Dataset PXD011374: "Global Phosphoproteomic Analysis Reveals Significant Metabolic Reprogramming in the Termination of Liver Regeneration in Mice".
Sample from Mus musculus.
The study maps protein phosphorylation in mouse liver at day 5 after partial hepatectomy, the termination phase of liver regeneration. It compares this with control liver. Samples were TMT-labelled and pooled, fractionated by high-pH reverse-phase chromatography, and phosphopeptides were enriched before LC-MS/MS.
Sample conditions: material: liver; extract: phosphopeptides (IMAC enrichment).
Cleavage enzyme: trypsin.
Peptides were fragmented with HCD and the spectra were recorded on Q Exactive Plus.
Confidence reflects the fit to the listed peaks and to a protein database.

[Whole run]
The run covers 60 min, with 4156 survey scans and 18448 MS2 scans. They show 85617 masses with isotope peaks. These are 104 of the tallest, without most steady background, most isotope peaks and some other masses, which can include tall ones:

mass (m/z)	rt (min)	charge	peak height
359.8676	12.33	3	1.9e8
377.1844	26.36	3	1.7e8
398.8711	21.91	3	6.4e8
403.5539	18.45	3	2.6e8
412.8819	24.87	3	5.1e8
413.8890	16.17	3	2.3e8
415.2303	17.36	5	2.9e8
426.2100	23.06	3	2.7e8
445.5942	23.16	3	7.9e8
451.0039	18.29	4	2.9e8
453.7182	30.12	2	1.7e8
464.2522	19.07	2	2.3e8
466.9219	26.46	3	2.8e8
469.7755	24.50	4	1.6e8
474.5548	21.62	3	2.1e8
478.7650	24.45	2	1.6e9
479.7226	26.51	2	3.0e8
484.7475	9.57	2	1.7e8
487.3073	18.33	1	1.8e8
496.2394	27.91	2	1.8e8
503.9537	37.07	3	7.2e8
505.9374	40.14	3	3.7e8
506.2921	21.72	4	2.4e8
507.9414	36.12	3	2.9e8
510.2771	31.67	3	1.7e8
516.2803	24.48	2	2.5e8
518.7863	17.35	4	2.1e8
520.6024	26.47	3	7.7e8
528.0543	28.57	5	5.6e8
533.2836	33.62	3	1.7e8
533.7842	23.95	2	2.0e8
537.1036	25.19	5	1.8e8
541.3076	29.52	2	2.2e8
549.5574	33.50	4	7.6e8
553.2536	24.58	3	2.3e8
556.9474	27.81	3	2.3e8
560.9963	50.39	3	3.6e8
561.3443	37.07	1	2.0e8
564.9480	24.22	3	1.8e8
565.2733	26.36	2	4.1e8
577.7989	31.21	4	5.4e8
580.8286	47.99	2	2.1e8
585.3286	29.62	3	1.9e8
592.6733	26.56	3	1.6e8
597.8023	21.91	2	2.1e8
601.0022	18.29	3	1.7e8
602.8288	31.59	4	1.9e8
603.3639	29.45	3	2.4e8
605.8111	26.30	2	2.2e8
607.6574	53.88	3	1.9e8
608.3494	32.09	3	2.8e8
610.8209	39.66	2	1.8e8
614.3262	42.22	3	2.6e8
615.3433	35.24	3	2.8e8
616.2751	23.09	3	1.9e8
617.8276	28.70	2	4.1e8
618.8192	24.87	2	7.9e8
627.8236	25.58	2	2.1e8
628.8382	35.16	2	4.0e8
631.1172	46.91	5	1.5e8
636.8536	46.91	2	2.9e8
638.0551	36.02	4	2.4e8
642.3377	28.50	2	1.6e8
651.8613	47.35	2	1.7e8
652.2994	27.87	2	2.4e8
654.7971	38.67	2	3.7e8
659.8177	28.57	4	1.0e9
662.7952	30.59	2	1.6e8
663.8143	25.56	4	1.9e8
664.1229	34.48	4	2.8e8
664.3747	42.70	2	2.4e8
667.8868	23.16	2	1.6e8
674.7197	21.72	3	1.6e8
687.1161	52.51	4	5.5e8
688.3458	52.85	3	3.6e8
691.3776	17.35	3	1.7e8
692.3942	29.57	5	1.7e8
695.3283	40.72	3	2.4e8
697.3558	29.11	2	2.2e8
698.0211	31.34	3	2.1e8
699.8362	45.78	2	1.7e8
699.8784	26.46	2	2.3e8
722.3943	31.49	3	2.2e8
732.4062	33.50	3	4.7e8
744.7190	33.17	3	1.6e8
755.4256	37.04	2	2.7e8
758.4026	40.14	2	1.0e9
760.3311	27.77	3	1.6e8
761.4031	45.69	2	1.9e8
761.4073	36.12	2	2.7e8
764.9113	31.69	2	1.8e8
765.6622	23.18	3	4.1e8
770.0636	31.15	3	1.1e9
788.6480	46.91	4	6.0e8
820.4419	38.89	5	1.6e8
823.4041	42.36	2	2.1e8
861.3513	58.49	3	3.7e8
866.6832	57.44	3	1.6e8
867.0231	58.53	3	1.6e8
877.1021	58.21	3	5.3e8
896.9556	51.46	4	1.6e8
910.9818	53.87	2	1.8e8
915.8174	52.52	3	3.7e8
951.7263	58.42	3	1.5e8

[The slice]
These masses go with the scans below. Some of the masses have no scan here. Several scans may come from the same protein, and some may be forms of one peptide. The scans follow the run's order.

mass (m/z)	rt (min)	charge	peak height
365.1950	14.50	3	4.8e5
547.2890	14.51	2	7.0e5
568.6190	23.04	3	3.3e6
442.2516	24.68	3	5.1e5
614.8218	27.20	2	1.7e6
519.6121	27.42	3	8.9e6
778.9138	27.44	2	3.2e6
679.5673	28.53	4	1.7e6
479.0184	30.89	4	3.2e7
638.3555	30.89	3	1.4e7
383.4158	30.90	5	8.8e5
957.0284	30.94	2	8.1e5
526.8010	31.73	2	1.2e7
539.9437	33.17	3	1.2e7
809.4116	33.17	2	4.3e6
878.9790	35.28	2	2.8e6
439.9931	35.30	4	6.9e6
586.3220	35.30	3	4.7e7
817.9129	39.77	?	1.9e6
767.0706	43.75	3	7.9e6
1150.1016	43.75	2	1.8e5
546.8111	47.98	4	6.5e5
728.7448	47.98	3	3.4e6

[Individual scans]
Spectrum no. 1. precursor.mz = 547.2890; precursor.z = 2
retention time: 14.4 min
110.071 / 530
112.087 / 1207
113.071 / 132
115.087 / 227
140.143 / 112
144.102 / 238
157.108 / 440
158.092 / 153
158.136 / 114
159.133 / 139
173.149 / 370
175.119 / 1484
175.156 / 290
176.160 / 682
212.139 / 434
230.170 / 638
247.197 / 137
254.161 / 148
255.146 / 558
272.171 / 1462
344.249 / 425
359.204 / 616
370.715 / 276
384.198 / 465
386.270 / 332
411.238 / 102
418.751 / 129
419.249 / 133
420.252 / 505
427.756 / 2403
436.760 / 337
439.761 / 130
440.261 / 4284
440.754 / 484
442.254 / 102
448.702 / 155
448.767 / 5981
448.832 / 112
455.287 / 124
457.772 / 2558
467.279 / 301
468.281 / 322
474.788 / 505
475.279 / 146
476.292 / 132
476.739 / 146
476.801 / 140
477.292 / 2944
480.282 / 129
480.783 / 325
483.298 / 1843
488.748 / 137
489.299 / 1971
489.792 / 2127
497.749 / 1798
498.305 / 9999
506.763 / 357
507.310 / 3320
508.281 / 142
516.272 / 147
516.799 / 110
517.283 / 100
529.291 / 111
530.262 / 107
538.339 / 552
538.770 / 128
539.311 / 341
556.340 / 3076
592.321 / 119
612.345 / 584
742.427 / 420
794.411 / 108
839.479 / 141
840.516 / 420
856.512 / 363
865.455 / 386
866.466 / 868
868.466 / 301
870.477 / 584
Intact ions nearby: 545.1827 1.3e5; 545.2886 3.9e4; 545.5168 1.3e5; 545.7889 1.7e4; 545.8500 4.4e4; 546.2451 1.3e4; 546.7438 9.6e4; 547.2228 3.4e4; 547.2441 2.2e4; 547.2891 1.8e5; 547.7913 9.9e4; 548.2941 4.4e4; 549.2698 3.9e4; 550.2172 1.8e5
Candidate peptides:
#1 [TMT6plex]-RST[Phospho]PAPR - 70%
#2 [TMT6plex]-RS[Phospho]TPAPR - 25%
Positional isomers that this scan does not fully resolve.
Identified fragments (best match):
mz,ion
175.119,y1
272.171,y2
440.261,y4
386.270,b1
157.108,y1-H2O
158.092,y1-NH3
254.161,y2-H2O
255.146,y2-NH3
455.287,b2-H2O
556.340,b3-H3PO4
411.238,b6-H3PO4^2
498.305,precursor-H3PO4^2
538.770,precursor-NH3^2
112.087,imm. R-NH3
230.170,intact tag

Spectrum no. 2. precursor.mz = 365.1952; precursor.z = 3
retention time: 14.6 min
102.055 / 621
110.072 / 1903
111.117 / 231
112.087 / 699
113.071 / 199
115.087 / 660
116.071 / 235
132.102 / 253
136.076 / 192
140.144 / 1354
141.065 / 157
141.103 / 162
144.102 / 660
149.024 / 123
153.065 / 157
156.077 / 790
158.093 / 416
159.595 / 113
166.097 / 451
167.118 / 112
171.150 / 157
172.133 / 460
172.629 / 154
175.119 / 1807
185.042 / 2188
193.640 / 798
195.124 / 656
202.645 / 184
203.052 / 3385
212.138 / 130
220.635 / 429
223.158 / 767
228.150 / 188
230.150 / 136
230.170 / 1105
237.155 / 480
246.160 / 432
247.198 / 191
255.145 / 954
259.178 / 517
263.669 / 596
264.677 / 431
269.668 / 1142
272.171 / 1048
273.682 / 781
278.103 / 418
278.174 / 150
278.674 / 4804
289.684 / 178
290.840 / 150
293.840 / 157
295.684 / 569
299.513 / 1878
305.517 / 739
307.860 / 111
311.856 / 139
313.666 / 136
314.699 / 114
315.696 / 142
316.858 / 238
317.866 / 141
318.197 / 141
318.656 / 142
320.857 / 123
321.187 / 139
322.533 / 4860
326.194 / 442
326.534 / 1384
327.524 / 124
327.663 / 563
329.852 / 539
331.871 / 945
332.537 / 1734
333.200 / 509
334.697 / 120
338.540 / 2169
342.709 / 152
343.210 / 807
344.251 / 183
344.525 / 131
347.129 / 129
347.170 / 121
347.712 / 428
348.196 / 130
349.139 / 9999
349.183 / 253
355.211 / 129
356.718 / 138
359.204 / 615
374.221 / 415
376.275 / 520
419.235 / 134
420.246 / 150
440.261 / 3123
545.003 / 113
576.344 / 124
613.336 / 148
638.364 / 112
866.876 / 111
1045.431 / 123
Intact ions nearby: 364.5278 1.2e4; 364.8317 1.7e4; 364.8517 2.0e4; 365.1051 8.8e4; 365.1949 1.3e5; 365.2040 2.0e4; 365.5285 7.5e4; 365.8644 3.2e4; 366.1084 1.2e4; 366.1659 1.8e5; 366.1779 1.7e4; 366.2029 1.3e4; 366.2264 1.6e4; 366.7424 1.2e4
Candidate peptides:
#1 [TMT6plex]-RST[Phospho]PAPR - 75%
#2 [TMT6plex]-RS[Phospho]TPAPR - 25%
Positional isomers that this scan does not fully resolve.
Identified fragments (best match):
mz,ion
175.119,y1
272.171,y2
343.210,y3
440.261,y4
220.635,y4^2
193.640,b1^2
237.155,b2^2
327.663,b3^2
158.093,y1-NH3
255.145,y2-NH3
228.150,b2-H2O^2
278.674,b3-H3PO4^2
318.656,b3-H2O^2
332.537,precursor-H3PO4^3
112.087,imm. R-NH3
230.170,intact tag

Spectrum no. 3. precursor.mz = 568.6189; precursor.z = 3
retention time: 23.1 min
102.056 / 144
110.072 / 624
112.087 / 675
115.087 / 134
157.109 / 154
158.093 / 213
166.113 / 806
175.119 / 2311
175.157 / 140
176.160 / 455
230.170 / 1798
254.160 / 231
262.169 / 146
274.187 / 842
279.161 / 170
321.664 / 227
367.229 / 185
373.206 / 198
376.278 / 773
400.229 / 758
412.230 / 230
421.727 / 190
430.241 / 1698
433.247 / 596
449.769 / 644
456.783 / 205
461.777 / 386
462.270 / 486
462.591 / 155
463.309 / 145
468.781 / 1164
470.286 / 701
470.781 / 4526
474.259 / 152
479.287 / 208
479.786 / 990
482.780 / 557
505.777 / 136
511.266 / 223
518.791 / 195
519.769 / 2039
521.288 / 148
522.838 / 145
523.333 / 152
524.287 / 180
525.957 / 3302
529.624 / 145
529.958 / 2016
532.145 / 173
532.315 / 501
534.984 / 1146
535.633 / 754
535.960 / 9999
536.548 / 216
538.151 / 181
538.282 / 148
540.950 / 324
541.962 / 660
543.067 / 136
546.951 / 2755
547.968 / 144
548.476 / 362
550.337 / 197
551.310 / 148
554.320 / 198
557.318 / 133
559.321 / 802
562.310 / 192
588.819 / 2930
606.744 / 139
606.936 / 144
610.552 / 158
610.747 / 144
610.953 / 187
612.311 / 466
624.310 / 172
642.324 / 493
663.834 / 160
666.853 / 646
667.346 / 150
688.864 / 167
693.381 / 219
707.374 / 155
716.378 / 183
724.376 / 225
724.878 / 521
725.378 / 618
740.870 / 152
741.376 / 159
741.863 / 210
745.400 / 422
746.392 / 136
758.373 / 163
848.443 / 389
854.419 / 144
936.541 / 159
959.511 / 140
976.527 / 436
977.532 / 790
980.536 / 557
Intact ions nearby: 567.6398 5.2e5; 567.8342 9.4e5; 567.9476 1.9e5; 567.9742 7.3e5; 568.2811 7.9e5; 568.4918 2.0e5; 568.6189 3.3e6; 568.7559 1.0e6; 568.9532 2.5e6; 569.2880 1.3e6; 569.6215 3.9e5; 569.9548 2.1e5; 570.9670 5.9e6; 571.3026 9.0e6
Candidate peptides:
#1 [TMT6plex]-HRPSTGVPDSS[Phospho]VR - 65%
#2 [TMT6plex]-HRPSTGVPDS[Phospho]SVR - 30%
Positional isomers that this scan does not fully resolve.
Identified fragments (best match):
mz,ion
175.119,y1
274.187,y2
367.229,b1
523.333,b2
262.169,b2^2
433.247,b6^2
482.780,b7^2
588.819,b9^2
157.109,y1-H2O
158.093,y1-NH3
430.241,y4-H3PO4
642.324,y6-H3PO4
321.664,y6-H3PO4^2
666.853,b11-H3PO4^2
716.378,b12-H3PO4^2
535.960,precursor-H3PO4^3
110.072,imm. H
112.087,imm. R-NH3
230.170,intact tag

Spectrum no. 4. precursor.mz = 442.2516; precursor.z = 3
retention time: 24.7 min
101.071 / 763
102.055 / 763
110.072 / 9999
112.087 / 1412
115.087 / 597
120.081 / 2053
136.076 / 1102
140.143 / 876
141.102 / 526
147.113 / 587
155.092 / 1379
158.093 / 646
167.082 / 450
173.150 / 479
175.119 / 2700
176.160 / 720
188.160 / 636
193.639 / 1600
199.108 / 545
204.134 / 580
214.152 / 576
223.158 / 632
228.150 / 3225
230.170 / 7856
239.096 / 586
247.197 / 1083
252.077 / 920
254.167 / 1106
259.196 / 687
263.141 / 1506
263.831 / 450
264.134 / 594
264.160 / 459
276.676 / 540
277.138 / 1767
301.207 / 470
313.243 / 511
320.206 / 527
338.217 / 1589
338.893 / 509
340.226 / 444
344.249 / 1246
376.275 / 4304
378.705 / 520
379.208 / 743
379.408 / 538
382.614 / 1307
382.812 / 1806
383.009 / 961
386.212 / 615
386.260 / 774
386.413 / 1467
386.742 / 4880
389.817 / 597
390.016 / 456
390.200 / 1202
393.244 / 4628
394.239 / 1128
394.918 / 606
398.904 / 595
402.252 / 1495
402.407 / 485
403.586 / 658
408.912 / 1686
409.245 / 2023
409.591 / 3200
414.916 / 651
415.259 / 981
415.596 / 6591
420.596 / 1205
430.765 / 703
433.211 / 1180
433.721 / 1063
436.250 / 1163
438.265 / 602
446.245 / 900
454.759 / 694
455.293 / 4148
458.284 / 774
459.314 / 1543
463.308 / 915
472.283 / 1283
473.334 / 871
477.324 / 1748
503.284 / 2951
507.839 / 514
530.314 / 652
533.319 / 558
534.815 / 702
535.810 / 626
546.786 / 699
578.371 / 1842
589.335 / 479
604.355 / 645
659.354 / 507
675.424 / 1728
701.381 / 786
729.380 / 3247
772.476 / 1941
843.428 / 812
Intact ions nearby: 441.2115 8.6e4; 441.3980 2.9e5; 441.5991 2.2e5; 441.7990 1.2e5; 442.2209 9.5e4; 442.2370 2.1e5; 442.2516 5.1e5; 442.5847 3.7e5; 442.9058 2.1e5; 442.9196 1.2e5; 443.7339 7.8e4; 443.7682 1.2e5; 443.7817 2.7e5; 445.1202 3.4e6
Candidate peptides:
#1 [TMT6plex]-RS[Phospho]PPTTK[TMT6plex] - 99%
Identified fragments:
mz,ion
376.275,y1
477.324,y2
578.371,y3
675.424,y4
338.217,y4^2
772.476,y5
386.742,y5^2
193.639,b1^2
277.138,b2^2
459.314,y2-H2O
455.293,b2-H3PO4
228.150,b2-H3PO4^2
276.676,b3-H3PO4^2
409.591,precursor-H3PO4^3
436.250,precursor-H2O^3
112.087,imm. R-NH3
230.170,intact tag

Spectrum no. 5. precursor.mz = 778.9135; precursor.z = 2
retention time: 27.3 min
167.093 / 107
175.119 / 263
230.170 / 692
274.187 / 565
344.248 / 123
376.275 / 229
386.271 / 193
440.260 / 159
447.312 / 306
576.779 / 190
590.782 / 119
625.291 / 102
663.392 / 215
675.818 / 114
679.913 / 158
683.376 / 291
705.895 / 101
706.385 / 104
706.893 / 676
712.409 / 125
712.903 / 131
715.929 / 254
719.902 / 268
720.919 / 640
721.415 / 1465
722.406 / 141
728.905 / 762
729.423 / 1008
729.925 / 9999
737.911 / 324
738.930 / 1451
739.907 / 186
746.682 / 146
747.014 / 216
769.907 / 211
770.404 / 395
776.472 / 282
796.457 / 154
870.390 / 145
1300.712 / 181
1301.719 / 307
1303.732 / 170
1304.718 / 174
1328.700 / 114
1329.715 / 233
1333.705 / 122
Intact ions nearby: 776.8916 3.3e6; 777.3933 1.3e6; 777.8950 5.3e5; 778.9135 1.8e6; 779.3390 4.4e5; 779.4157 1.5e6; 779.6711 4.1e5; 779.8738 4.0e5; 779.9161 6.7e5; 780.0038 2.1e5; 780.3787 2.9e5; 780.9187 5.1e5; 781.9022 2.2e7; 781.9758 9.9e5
Candidate peptides:
#1 [TMT6plex]-RNNS[Phospho]ISEAK[TMT6plex] - 99%
Identified fragments:
mz,ion
376.275,y1
447.312,y2
663.392,y4
776.472,y5
386.271,b1
683.376,b4-H3PO4
796.457,b5-H3PO4
729.925,precursor-H3PO4^2
769.907,precursor-H2O^2
770.404,precursor-NH3^2
230.170,intact tag

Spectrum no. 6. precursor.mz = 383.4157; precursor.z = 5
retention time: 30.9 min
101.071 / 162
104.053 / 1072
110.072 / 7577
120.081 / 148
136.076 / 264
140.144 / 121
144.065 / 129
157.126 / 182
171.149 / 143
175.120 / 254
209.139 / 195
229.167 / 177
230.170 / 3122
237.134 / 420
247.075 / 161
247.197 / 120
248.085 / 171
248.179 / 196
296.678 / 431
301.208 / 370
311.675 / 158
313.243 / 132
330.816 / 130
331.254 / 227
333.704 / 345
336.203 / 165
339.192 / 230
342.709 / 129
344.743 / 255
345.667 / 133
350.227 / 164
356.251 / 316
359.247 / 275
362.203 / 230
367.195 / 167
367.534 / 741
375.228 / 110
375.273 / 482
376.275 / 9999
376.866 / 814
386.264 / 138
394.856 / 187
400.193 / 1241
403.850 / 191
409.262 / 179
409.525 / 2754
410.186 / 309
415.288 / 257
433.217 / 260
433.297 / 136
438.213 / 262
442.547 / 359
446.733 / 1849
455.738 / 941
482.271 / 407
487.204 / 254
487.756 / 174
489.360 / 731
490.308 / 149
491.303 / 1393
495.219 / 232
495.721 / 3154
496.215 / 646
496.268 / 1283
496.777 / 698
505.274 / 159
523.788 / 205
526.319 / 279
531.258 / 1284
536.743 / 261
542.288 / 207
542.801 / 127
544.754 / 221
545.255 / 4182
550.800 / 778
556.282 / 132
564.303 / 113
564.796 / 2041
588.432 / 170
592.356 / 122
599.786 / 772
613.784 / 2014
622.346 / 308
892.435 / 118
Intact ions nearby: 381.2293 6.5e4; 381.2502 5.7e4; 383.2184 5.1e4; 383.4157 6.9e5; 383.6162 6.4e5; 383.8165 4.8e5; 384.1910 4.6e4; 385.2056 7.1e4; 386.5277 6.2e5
Candidate peptides:
#1 [TMT6plex]-RHS[Phospho]GQDVHVVLK[TMT6plex] - 99%
Identified fragments:
mz,ion
376.275,y1
489.360,y2
588.432,y3
345.667,b3^2
495.721,b6^2
330.816,b6^3
545.255,b7^2
613.784,b8^2
409.525,b8^3
442.547,b9^3
359.247,y1-NH3
592.356,b3-H3PO4
296.678,b3-H3PO4^2
446.733,b6-H3PO4^2
487.204,b6-NH3^2
496.268,b7-H3PO4^2
536.743,b7-NH3^2
564.796,b8-H3PO4^2
209.139,internal-VH-CO
237.134,internal-VH
336.203,internal-VHV
101.071,imm. Q
110.072,imm. H
230.170,intact tag

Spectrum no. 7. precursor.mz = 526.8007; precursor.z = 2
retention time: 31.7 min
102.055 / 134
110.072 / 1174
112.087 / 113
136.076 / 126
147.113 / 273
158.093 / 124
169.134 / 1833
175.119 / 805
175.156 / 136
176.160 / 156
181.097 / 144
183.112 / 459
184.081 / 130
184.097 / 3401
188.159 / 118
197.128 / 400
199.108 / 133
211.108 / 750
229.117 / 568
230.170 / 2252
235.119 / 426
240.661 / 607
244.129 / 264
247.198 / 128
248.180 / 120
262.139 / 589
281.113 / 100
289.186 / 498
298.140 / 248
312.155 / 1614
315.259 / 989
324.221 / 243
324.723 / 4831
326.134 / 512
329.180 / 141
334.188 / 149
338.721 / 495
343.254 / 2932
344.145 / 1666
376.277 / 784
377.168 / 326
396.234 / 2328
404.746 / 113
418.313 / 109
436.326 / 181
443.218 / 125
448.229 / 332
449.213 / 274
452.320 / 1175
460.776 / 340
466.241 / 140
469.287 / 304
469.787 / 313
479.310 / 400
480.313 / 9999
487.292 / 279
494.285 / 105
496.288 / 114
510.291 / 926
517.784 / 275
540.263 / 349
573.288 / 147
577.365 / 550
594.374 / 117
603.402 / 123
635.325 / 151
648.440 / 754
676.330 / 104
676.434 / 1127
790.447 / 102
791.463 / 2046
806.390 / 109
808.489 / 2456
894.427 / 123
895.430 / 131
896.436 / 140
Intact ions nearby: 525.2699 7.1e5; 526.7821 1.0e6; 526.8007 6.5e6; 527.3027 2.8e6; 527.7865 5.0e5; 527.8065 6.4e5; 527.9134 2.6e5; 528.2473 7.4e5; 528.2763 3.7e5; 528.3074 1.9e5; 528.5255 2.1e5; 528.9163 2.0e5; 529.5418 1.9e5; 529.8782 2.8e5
Candidate peptides:
#1 [TMT6plex]-TFVVDSR - 90%
Identified fragments:
mz,ion
175.119,y1
577.365,b3
676.434,b4
791.463,b5
158.093,y1-NH3
112.087,imm. R-NH3
230.170,intact tag

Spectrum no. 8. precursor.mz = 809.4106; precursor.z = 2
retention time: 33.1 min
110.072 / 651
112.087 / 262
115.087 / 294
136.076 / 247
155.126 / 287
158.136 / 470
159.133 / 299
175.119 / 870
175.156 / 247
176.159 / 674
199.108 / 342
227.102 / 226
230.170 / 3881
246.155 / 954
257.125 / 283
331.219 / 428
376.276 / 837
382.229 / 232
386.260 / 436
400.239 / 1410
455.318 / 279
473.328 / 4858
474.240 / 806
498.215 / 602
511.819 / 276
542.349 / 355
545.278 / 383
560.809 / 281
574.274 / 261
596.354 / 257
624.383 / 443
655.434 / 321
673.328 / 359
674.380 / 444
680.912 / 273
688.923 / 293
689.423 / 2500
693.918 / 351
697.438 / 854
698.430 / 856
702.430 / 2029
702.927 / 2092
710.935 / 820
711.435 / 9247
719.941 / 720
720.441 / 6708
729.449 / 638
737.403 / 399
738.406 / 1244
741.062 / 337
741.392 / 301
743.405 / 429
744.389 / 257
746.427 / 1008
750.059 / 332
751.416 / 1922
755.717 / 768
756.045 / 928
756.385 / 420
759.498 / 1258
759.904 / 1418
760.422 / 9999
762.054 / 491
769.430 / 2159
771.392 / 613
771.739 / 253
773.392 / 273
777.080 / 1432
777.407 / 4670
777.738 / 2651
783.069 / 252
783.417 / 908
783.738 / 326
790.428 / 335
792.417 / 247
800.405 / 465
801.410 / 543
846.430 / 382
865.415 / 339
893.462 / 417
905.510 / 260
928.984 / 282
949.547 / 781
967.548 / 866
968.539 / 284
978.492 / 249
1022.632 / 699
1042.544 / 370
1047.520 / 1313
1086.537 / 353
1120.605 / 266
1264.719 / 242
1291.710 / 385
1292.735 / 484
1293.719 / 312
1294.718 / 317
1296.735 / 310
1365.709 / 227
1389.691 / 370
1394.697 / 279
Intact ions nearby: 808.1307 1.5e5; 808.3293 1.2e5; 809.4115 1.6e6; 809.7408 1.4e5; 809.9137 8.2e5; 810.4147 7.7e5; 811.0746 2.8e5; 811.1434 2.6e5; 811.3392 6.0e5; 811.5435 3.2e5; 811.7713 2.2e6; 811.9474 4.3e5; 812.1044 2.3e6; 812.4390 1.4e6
Candidate peptides:
#1 [TMT6plex]-TS[Phospho]PNRLS[Phospho]PK[TMT6plex] - 99%
Identified fragments:
mz,ion
376.276,y1
473.328,y2
1120.605,y7
560.809,y7^2
331.219,b1
498.215,b2
865.415,b5
978.492,b6
455.318,y2-H2O
542.349,y3-H3PO4
655.434,y4-H3PO4
1022.632,y7-H3PO4
511.819,y7-H3PO4^2
400.239,b2-H3PO4
1047.520,b7-H3PO4
760.422,precursor-H3PO4^2
800.405,precursor-H2O^2
112.087,imm. R-NH3
230.170,intact tag

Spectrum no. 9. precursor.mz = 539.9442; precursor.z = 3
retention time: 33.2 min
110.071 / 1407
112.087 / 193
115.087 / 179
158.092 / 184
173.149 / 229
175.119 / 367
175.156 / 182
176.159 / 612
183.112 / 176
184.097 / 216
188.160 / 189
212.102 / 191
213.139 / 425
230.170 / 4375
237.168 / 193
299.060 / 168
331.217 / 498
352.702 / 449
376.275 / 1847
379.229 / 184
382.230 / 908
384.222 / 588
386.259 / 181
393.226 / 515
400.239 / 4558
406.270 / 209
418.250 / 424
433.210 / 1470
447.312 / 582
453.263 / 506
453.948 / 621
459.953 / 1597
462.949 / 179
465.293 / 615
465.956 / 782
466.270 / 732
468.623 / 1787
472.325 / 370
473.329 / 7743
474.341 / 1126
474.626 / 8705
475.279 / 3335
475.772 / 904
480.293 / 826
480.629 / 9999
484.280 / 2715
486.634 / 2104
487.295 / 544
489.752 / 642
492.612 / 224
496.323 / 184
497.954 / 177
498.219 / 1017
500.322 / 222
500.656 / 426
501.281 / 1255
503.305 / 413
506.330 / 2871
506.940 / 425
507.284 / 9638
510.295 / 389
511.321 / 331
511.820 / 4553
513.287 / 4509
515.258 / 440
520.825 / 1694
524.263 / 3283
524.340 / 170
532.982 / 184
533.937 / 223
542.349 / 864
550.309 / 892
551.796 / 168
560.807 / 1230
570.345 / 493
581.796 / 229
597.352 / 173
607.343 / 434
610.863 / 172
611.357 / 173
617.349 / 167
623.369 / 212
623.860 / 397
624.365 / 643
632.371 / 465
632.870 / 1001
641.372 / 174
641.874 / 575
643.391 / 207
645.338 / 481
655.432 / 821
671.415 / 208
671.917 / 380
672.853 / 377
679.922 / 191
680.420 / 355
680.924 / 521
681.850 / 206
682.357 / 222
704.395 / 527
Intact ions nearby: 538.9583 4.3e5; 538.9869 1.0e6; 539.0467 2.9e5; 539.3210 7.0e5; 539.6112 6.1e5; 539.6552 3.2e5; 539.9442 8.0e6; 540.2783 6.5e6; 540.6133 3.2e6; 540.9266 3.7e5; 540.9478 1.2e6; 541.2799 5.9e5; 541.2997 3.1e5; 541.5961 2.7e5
The same neutral mass as scan 8, at another charge and at about the same time. The peaks in common include that scan's b1, b2, y1, y2 and y7^2.
Candidate peptides:
#1 [TMT6plex]-TS[Phospho]PNRLS[Phospho]PK[TMT6plex] - 99%
Identified fragments:
mz,ion
376.275,y1
473.329,y2
237.168,y2^2
560.807,y7^2
331.217,b1
498.219,b2
433.210,b5^2
489.752,b6^2
542.349,y3-H3PO4
655.432,y4-H3PO4
406.270,y5-H3PO4^2
511.820,y7-H3PO4^2
400.239,b2-H3PO4
384.222,b5-H3PO4^2
524.263,b7-H3PO4^2
507.284,precursor-H3PO4^3
533.937,precursor-H2O^3
112.087,imm. R-NH3
230.170,intact tag

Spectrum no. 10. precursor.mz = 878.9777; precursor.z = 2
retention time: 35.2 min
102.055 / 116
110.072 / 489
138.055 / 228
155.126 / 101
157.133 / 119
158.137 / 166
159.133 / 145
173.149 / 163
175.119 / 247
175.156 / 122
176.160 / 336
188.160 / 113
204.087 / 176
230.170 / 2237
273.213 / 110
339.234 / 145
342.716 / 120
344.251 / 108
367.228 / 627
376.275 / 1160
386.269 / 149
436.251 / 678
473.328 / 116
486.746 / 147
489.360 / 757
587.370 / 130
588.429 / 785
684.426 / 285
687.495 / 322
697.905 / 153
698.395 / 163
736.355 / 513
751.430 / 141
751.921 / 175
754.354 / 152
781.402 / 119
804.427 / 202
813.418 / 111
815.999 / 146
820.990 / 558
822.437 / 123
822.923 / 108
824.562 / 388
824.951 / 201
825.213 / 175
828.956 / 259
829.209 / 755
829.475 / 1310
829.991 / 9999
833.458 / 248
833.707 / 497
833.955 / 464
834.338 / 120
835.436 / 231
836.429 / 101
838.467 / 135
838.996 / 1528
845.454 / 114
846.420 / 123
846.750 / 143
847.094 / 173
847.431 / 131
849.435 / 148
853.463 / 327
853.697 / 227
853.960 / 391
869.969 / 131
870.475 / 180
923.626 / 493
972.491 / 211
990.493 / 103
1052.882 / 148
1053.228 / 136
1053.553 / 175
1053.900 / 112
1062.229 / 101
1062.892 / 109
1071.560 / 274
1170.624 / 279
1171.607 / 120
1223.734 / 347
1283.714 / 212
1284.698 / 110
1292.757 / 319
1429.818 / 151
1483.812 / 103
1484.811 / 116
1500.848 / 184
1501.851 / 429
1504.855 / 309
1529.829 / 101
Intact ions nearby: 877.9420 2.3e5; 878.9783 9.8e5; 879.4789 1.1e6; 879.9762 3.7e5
Against scan 6, this peptide measures about 156.10 Da lighter. Shared peaks include that scan's y1, y2 and y3.
Candidate peptides:
#1 [TMT6plex]-HS[Phospho]GQDVHVVLK[TMT6plex] - 99%
Identified fragments:
mz,ion
376.275,y1
489.360,y2
588.429,y3
687.495,y4
824.562,y5
923.626,y6
1223.734,y9
367.228,b1
834.338,b5
1292.757,y10-H3PO4
436.251,b2-H3PO4
736.355,b5-H3PO4
835.436,b6-H3PO4
972.491,b7-H3PO4
486.746,b7-H3PO4^2
1071.560,b8-H3PO4
1170.624,b9-H3PO4
1283.714,b10-H3PO4
339.234,a1
829.991,precursor-H3PO4^2
869.969,precursor-H2O^2
870.475,precursor-NH3^2
110.072,imm. H
230.170,intact tag

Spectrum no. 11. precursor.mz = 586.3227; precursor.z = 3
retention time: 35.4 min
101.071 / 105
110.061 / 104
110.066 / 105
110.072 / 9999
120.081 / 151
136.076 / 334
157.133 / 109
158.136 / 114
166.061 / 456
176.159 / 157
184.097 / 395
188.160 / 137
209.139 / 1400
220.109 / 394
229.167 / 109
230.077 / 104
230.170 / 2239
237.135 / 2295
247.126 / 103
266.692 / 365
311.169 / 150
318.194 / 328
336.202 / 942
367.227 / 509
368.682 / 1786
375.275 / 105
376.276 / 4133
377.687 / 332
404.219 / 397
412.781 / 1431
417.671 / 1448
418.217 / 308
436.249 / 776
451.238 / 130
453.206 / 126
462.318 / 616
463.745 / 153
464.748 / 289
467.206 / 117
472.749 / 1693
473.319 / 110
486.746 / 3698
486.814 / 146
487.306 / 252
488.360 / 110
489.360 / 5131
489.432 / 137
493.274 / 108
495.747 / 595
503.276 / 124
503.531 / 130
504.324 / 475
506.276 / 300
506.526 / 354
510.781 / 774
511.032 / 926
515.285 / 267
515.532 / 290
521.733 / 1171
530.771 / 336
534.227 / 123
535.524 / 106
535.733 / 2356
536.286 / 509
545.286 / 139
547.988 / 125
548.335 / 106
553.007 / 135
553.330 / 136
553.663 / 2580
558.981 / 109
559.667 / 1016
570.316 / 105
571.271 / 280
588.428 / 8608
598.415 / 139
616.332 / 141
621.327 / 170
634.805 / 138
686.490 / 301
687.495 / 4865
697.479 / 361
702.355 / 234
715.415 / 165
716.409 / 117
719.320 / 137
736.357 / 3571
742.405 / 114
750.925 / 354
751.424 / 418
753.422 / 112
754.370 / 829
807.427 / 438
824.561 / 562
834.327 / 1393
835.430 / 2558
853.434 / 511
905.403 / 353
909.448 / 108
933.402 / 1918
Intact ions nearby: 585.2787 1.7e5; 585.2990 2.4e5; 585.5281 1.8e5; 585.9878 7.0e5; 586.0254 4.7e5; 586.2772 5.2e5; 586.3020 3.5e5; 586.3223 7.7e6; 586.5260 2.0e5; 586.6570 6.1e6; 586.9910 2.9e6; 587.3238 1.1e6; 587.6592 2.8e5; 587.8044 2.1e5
The same neutral mass as scan 10, in a different charge state and at about the same time. Recurring here: that scan's b1, b5, y1, y2, y3, y4 and y5.
Candidate peptides:
#1 [TMT6plex]-HS[Phospho]GQDVHVVLK[TMT6plex] - 99%
Identified fragments:
mz,ion
376.276,y1
489.360,y2
588.428,y3
687.495,y4
824.561,y5
412.781,y5^2
462.318,y6^2
367.227,b1
534.227,b2
834.327,b5
417.671,b5^2
933.402,b6
467.206,b6^2
535.733,b7^2
634.805,b9^2
436.249,b2-H3PO4
493.274,b3-H3PO4
621.327,b4-H3PO4
311.169,b4-H3PO4^2
736.357,b5-H3PO4
368.682,b5-H3PO4^2
835.430,b6-H3PO4
418.217,b6-H3PO4^2
486.746,b7-H3PO4^2
536.286,b8-H3PO4^2
905.403,a6
553.663,precursor-H3PO4^3
209.139,internal-VH-CO
237.135,internal-VH
336.202,internal-VHV
101.071,imm. Q
110.072,imm. H
230.170,intact tag

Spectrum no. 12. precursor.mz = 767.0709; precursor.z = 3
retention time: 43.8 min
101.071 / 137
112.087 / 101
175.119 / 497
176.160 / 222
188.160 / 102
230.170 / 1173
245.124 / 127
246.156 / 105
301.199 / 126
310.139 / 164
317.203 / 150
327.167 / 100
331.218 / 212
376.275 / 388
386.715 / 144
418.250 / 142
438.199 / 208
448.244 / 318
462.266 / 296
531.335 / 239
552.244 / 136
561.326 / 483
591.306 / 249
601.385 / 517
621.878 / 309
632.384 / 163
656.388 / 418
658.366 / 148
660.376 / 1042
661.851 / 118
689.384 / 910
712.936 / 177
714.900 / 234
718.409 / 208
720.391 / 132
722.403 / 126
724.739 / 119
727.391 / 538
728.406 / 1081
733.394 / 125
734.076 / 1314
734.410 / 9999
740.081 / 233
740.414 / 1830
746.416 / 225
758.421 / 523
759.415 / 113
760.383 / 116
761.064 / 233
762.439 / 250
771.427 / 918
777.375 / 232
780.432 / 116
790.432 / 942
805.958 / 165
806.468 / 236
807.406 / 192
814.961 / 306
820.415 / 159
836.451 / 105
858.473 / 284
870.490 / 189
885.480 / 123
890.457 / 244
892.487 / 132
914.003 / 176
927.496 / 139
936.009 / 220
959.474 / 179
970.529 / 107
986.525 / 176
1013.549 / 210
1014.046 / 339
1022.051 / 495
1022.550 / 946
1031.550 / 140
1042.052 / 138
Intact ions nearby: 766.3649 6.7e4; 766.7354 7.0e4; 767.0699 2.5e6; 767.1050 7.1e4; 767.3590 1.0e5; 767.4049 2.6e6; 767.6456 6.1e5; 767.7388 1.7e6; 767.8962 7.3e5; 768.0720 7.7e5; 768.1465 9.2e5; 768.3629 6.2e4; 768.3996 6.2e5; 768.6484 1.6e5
Candidate peptides:
#1 [TMT6plex]-TSLEPQK[TMT6plex]S[Phospho]LGEESLSR - 99%
Identified fragments:
mz,ion
175.119,y1
462.266,y4
591.306,y5
777.375,y7
890.457,y8
820.415,y12^2
331.218,b1
418.250,b2
531.335,b3
660.376,b4
885.480,b6
621.878,b7^2
790.432,b10^2
245.124,y2-NH3
959.474,y9-H3PO4
771.427,y12-H3PO4^2
892.487,y14-H3PO4^2
936.009,y15-H3PO4^2
656.388,b8-H3PO4^2
712.936,b9-H3PO4^2
805.958,b11-H3PO4^2
870.490,b12-H3PO4^2
914.003,b13-H3PO4^2
970.529,b14-H3PO4^2
1014.046,b15-H3PO4^2
632.384,a4
734.410,precursor-H3PO4^3
761.064,precursor-H2O^3
101.071,imm. Q
112.087,imm. R-NH3
230.170,intact tag

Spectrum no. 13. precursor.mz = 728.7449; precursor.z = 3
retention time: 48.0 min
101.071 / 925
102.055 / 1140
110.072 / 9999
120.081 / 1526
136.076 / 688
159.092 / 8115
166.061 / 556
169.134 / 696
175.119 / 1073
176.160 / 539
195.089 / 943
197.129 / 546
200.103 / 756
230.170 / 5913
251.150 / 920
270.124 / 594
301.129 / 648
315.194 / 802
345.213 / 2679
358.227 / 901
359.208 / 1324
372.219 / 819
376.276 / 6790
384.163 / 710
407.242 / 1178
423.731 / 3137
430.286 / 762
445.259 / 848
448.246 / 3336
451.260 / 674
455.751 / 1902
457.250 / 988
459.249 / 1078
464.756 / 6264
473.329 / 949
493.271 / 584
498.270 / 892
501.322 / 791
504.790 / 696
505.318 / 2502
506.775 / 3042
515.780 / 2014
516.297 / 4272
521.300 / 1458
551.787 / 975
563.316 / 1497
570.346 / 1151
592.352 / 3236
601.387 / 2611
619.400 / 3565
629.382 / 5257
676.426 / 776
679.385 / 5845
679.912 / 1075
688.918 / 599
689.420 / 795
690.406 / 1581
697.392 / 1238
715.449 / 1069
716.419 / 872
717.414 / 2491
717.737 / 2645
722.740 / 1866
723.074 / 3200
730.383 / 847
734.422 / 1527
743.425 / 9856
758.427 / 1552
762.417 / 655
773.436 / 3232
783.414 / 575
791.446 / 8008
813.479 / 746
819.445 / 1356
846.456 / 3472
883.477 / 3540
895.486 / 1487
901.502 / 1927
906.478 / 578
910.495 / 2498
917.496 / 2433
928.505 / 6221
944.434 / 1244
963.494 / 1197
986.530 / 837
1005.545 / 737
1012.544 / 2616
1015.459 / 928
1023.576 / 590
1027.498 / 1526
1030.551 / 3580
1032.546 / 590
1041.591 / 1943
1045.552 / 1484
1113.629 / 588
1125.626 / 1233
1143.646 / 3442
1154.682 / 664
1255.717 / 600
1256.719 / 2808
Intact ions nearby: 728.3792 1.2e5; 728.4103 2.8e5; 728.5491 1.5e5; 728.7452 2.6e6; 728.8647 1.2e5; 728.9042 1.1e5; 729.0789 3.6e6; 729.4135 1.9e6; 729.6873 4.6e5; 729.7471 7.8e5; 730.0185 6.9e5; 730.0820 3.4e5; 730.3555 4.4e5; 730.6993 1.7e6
Candidate peptides:
#1 [TMT6plex]-M[Oxidation]LASPLRELDPDQPK[TMT6plex] - 90%
Identified fragments:
mz,ion
376.276,y1
473.329,y2
601.387,y3
716.419,y4
813.479,y5
407.242,y5^2
928.505,y6
464.756,y6^2
1041.591,y7
521.300,y7^2
1143.646,b8
1256.719,b9
910.495,y6-H2O
455.751,y6-H2O^2
1023.576,y7-H2O
1125.626,b8-H2O
563.316,b8-H2O^2
783.414,b12-H2O^2
722.740,precursor-H2O^3
723.074,precursor-NH3^3
101.071,imm. Q
102.055,imm. E
230.170,intact tag

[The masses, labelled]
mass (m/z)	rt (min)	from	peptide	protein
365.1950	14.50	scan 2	[TMT6plex]-RST[Phospho]PAPR (site uncertain)	Ubr5
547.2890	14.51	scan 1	[TMT6plex]-RST[Phospho]PAPR (site uncertain)	Ubr5
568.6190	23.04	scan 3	[TMT6plex]-HRPSTGVPDSS[Phospho]VR (site uncertain)	Plcb3
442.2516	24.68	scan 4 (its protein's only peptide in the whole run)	[TMT6plex]-RS[Phospho]PPTTK[TMT6plex]	Zranb1 (rests on one peptide)
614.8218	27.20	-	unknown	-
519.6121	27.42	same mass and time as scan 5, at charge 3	[TMT6plex]-RNNS[Phospho]ISEAK[TMT6plex]	Plcb3
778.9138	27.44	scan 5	[TMT6plex]-RNNS[Phospho]ISEAK[TMT6plex]	Plcb3
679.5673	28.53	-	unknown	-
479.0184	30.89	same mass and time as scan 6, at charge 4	[TMT6plex]-RHS[Phospho]GQDVHVVLK[TMT6plex]	Nsfl1c
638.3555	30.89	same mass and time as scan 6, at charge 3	[TMT6plex]-RHS[Phospho]GQDVHVVLK[TMT6plex]	Nsfl1c
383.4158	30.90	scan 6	[TMT6plex]-RHS[Phospho]GQDVHVVLK[TMT6plex]	Nsfl1c
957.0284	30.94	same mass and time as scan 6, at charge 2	[TMT6plex]-RHS[Phospho]GQDVHVVLK[TMT6plex]	Nsfl1c
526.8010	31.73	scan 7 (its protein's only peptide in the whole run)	[TMT6plex]-TFVVDSR	Dsg1a (or a close relative) (rests on one peptide)
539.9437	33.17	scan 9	[TMT6plex]-TS[Phospho]PNRLS[Phospho]PK[TMT6plex]	Elac2
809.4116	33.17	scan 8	[TMT6plex]-TS[Phospho]PNRLS[Phospho]PK[TMT6plex]	Elac2
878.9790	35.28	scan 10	[TMT6plex]-HS[Phospho]GQDVHVVLK[TMT6plex]	Nsfl1c
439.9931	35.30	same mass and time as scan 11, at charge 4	[TMT6plex]-HS[Phospho]GQDVHVVLK[TMT6plex]	Nsfl1c
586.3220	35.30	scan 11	[TMT6plex]-HS[Phospho]GQDVHVVLK[TMT6plex]	Nsfl1c
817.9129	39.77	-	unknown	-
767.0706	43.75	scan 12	[TMT6plex]-TSLEPQK[TMT6plex]S[Phospho]LGEESLSR	Plcb3
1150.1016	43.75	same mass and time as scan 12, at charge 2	[TMT6plex]-TSLEPQK[TMT6plex]S[Phospho]LGEESLSR	Plcb3
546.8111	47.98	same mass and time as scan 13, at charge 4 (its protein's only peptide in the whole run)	[TMT6plex]-M[Oxidation]LASPLRELDPDQPK[TMT6plex]	Ints6l (rests on one peptide)
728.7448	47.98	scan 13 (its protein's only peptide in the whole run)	[TMT6plex]-M[Oxidation]LASPLRELDPDQPK[TMT6plex]	Ints6l (rests on one peptide)

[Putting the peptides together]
- Scans 3, 5 and 12: 3 peptides of 1-phosphatidylinositol 4,5-bisphosphate phosphodiesterase beta-3 (Plcb3, P51432). These scans cover residues 471-483, 530-545 and 1102-1110 of its 1234 residues.
- Scans 6, 10 and 11: 2 peptides of NSFL1 cofactor p47 (Nsfl1c, Q9CZ44). These scans cover residues 174-185 of its 370 residues.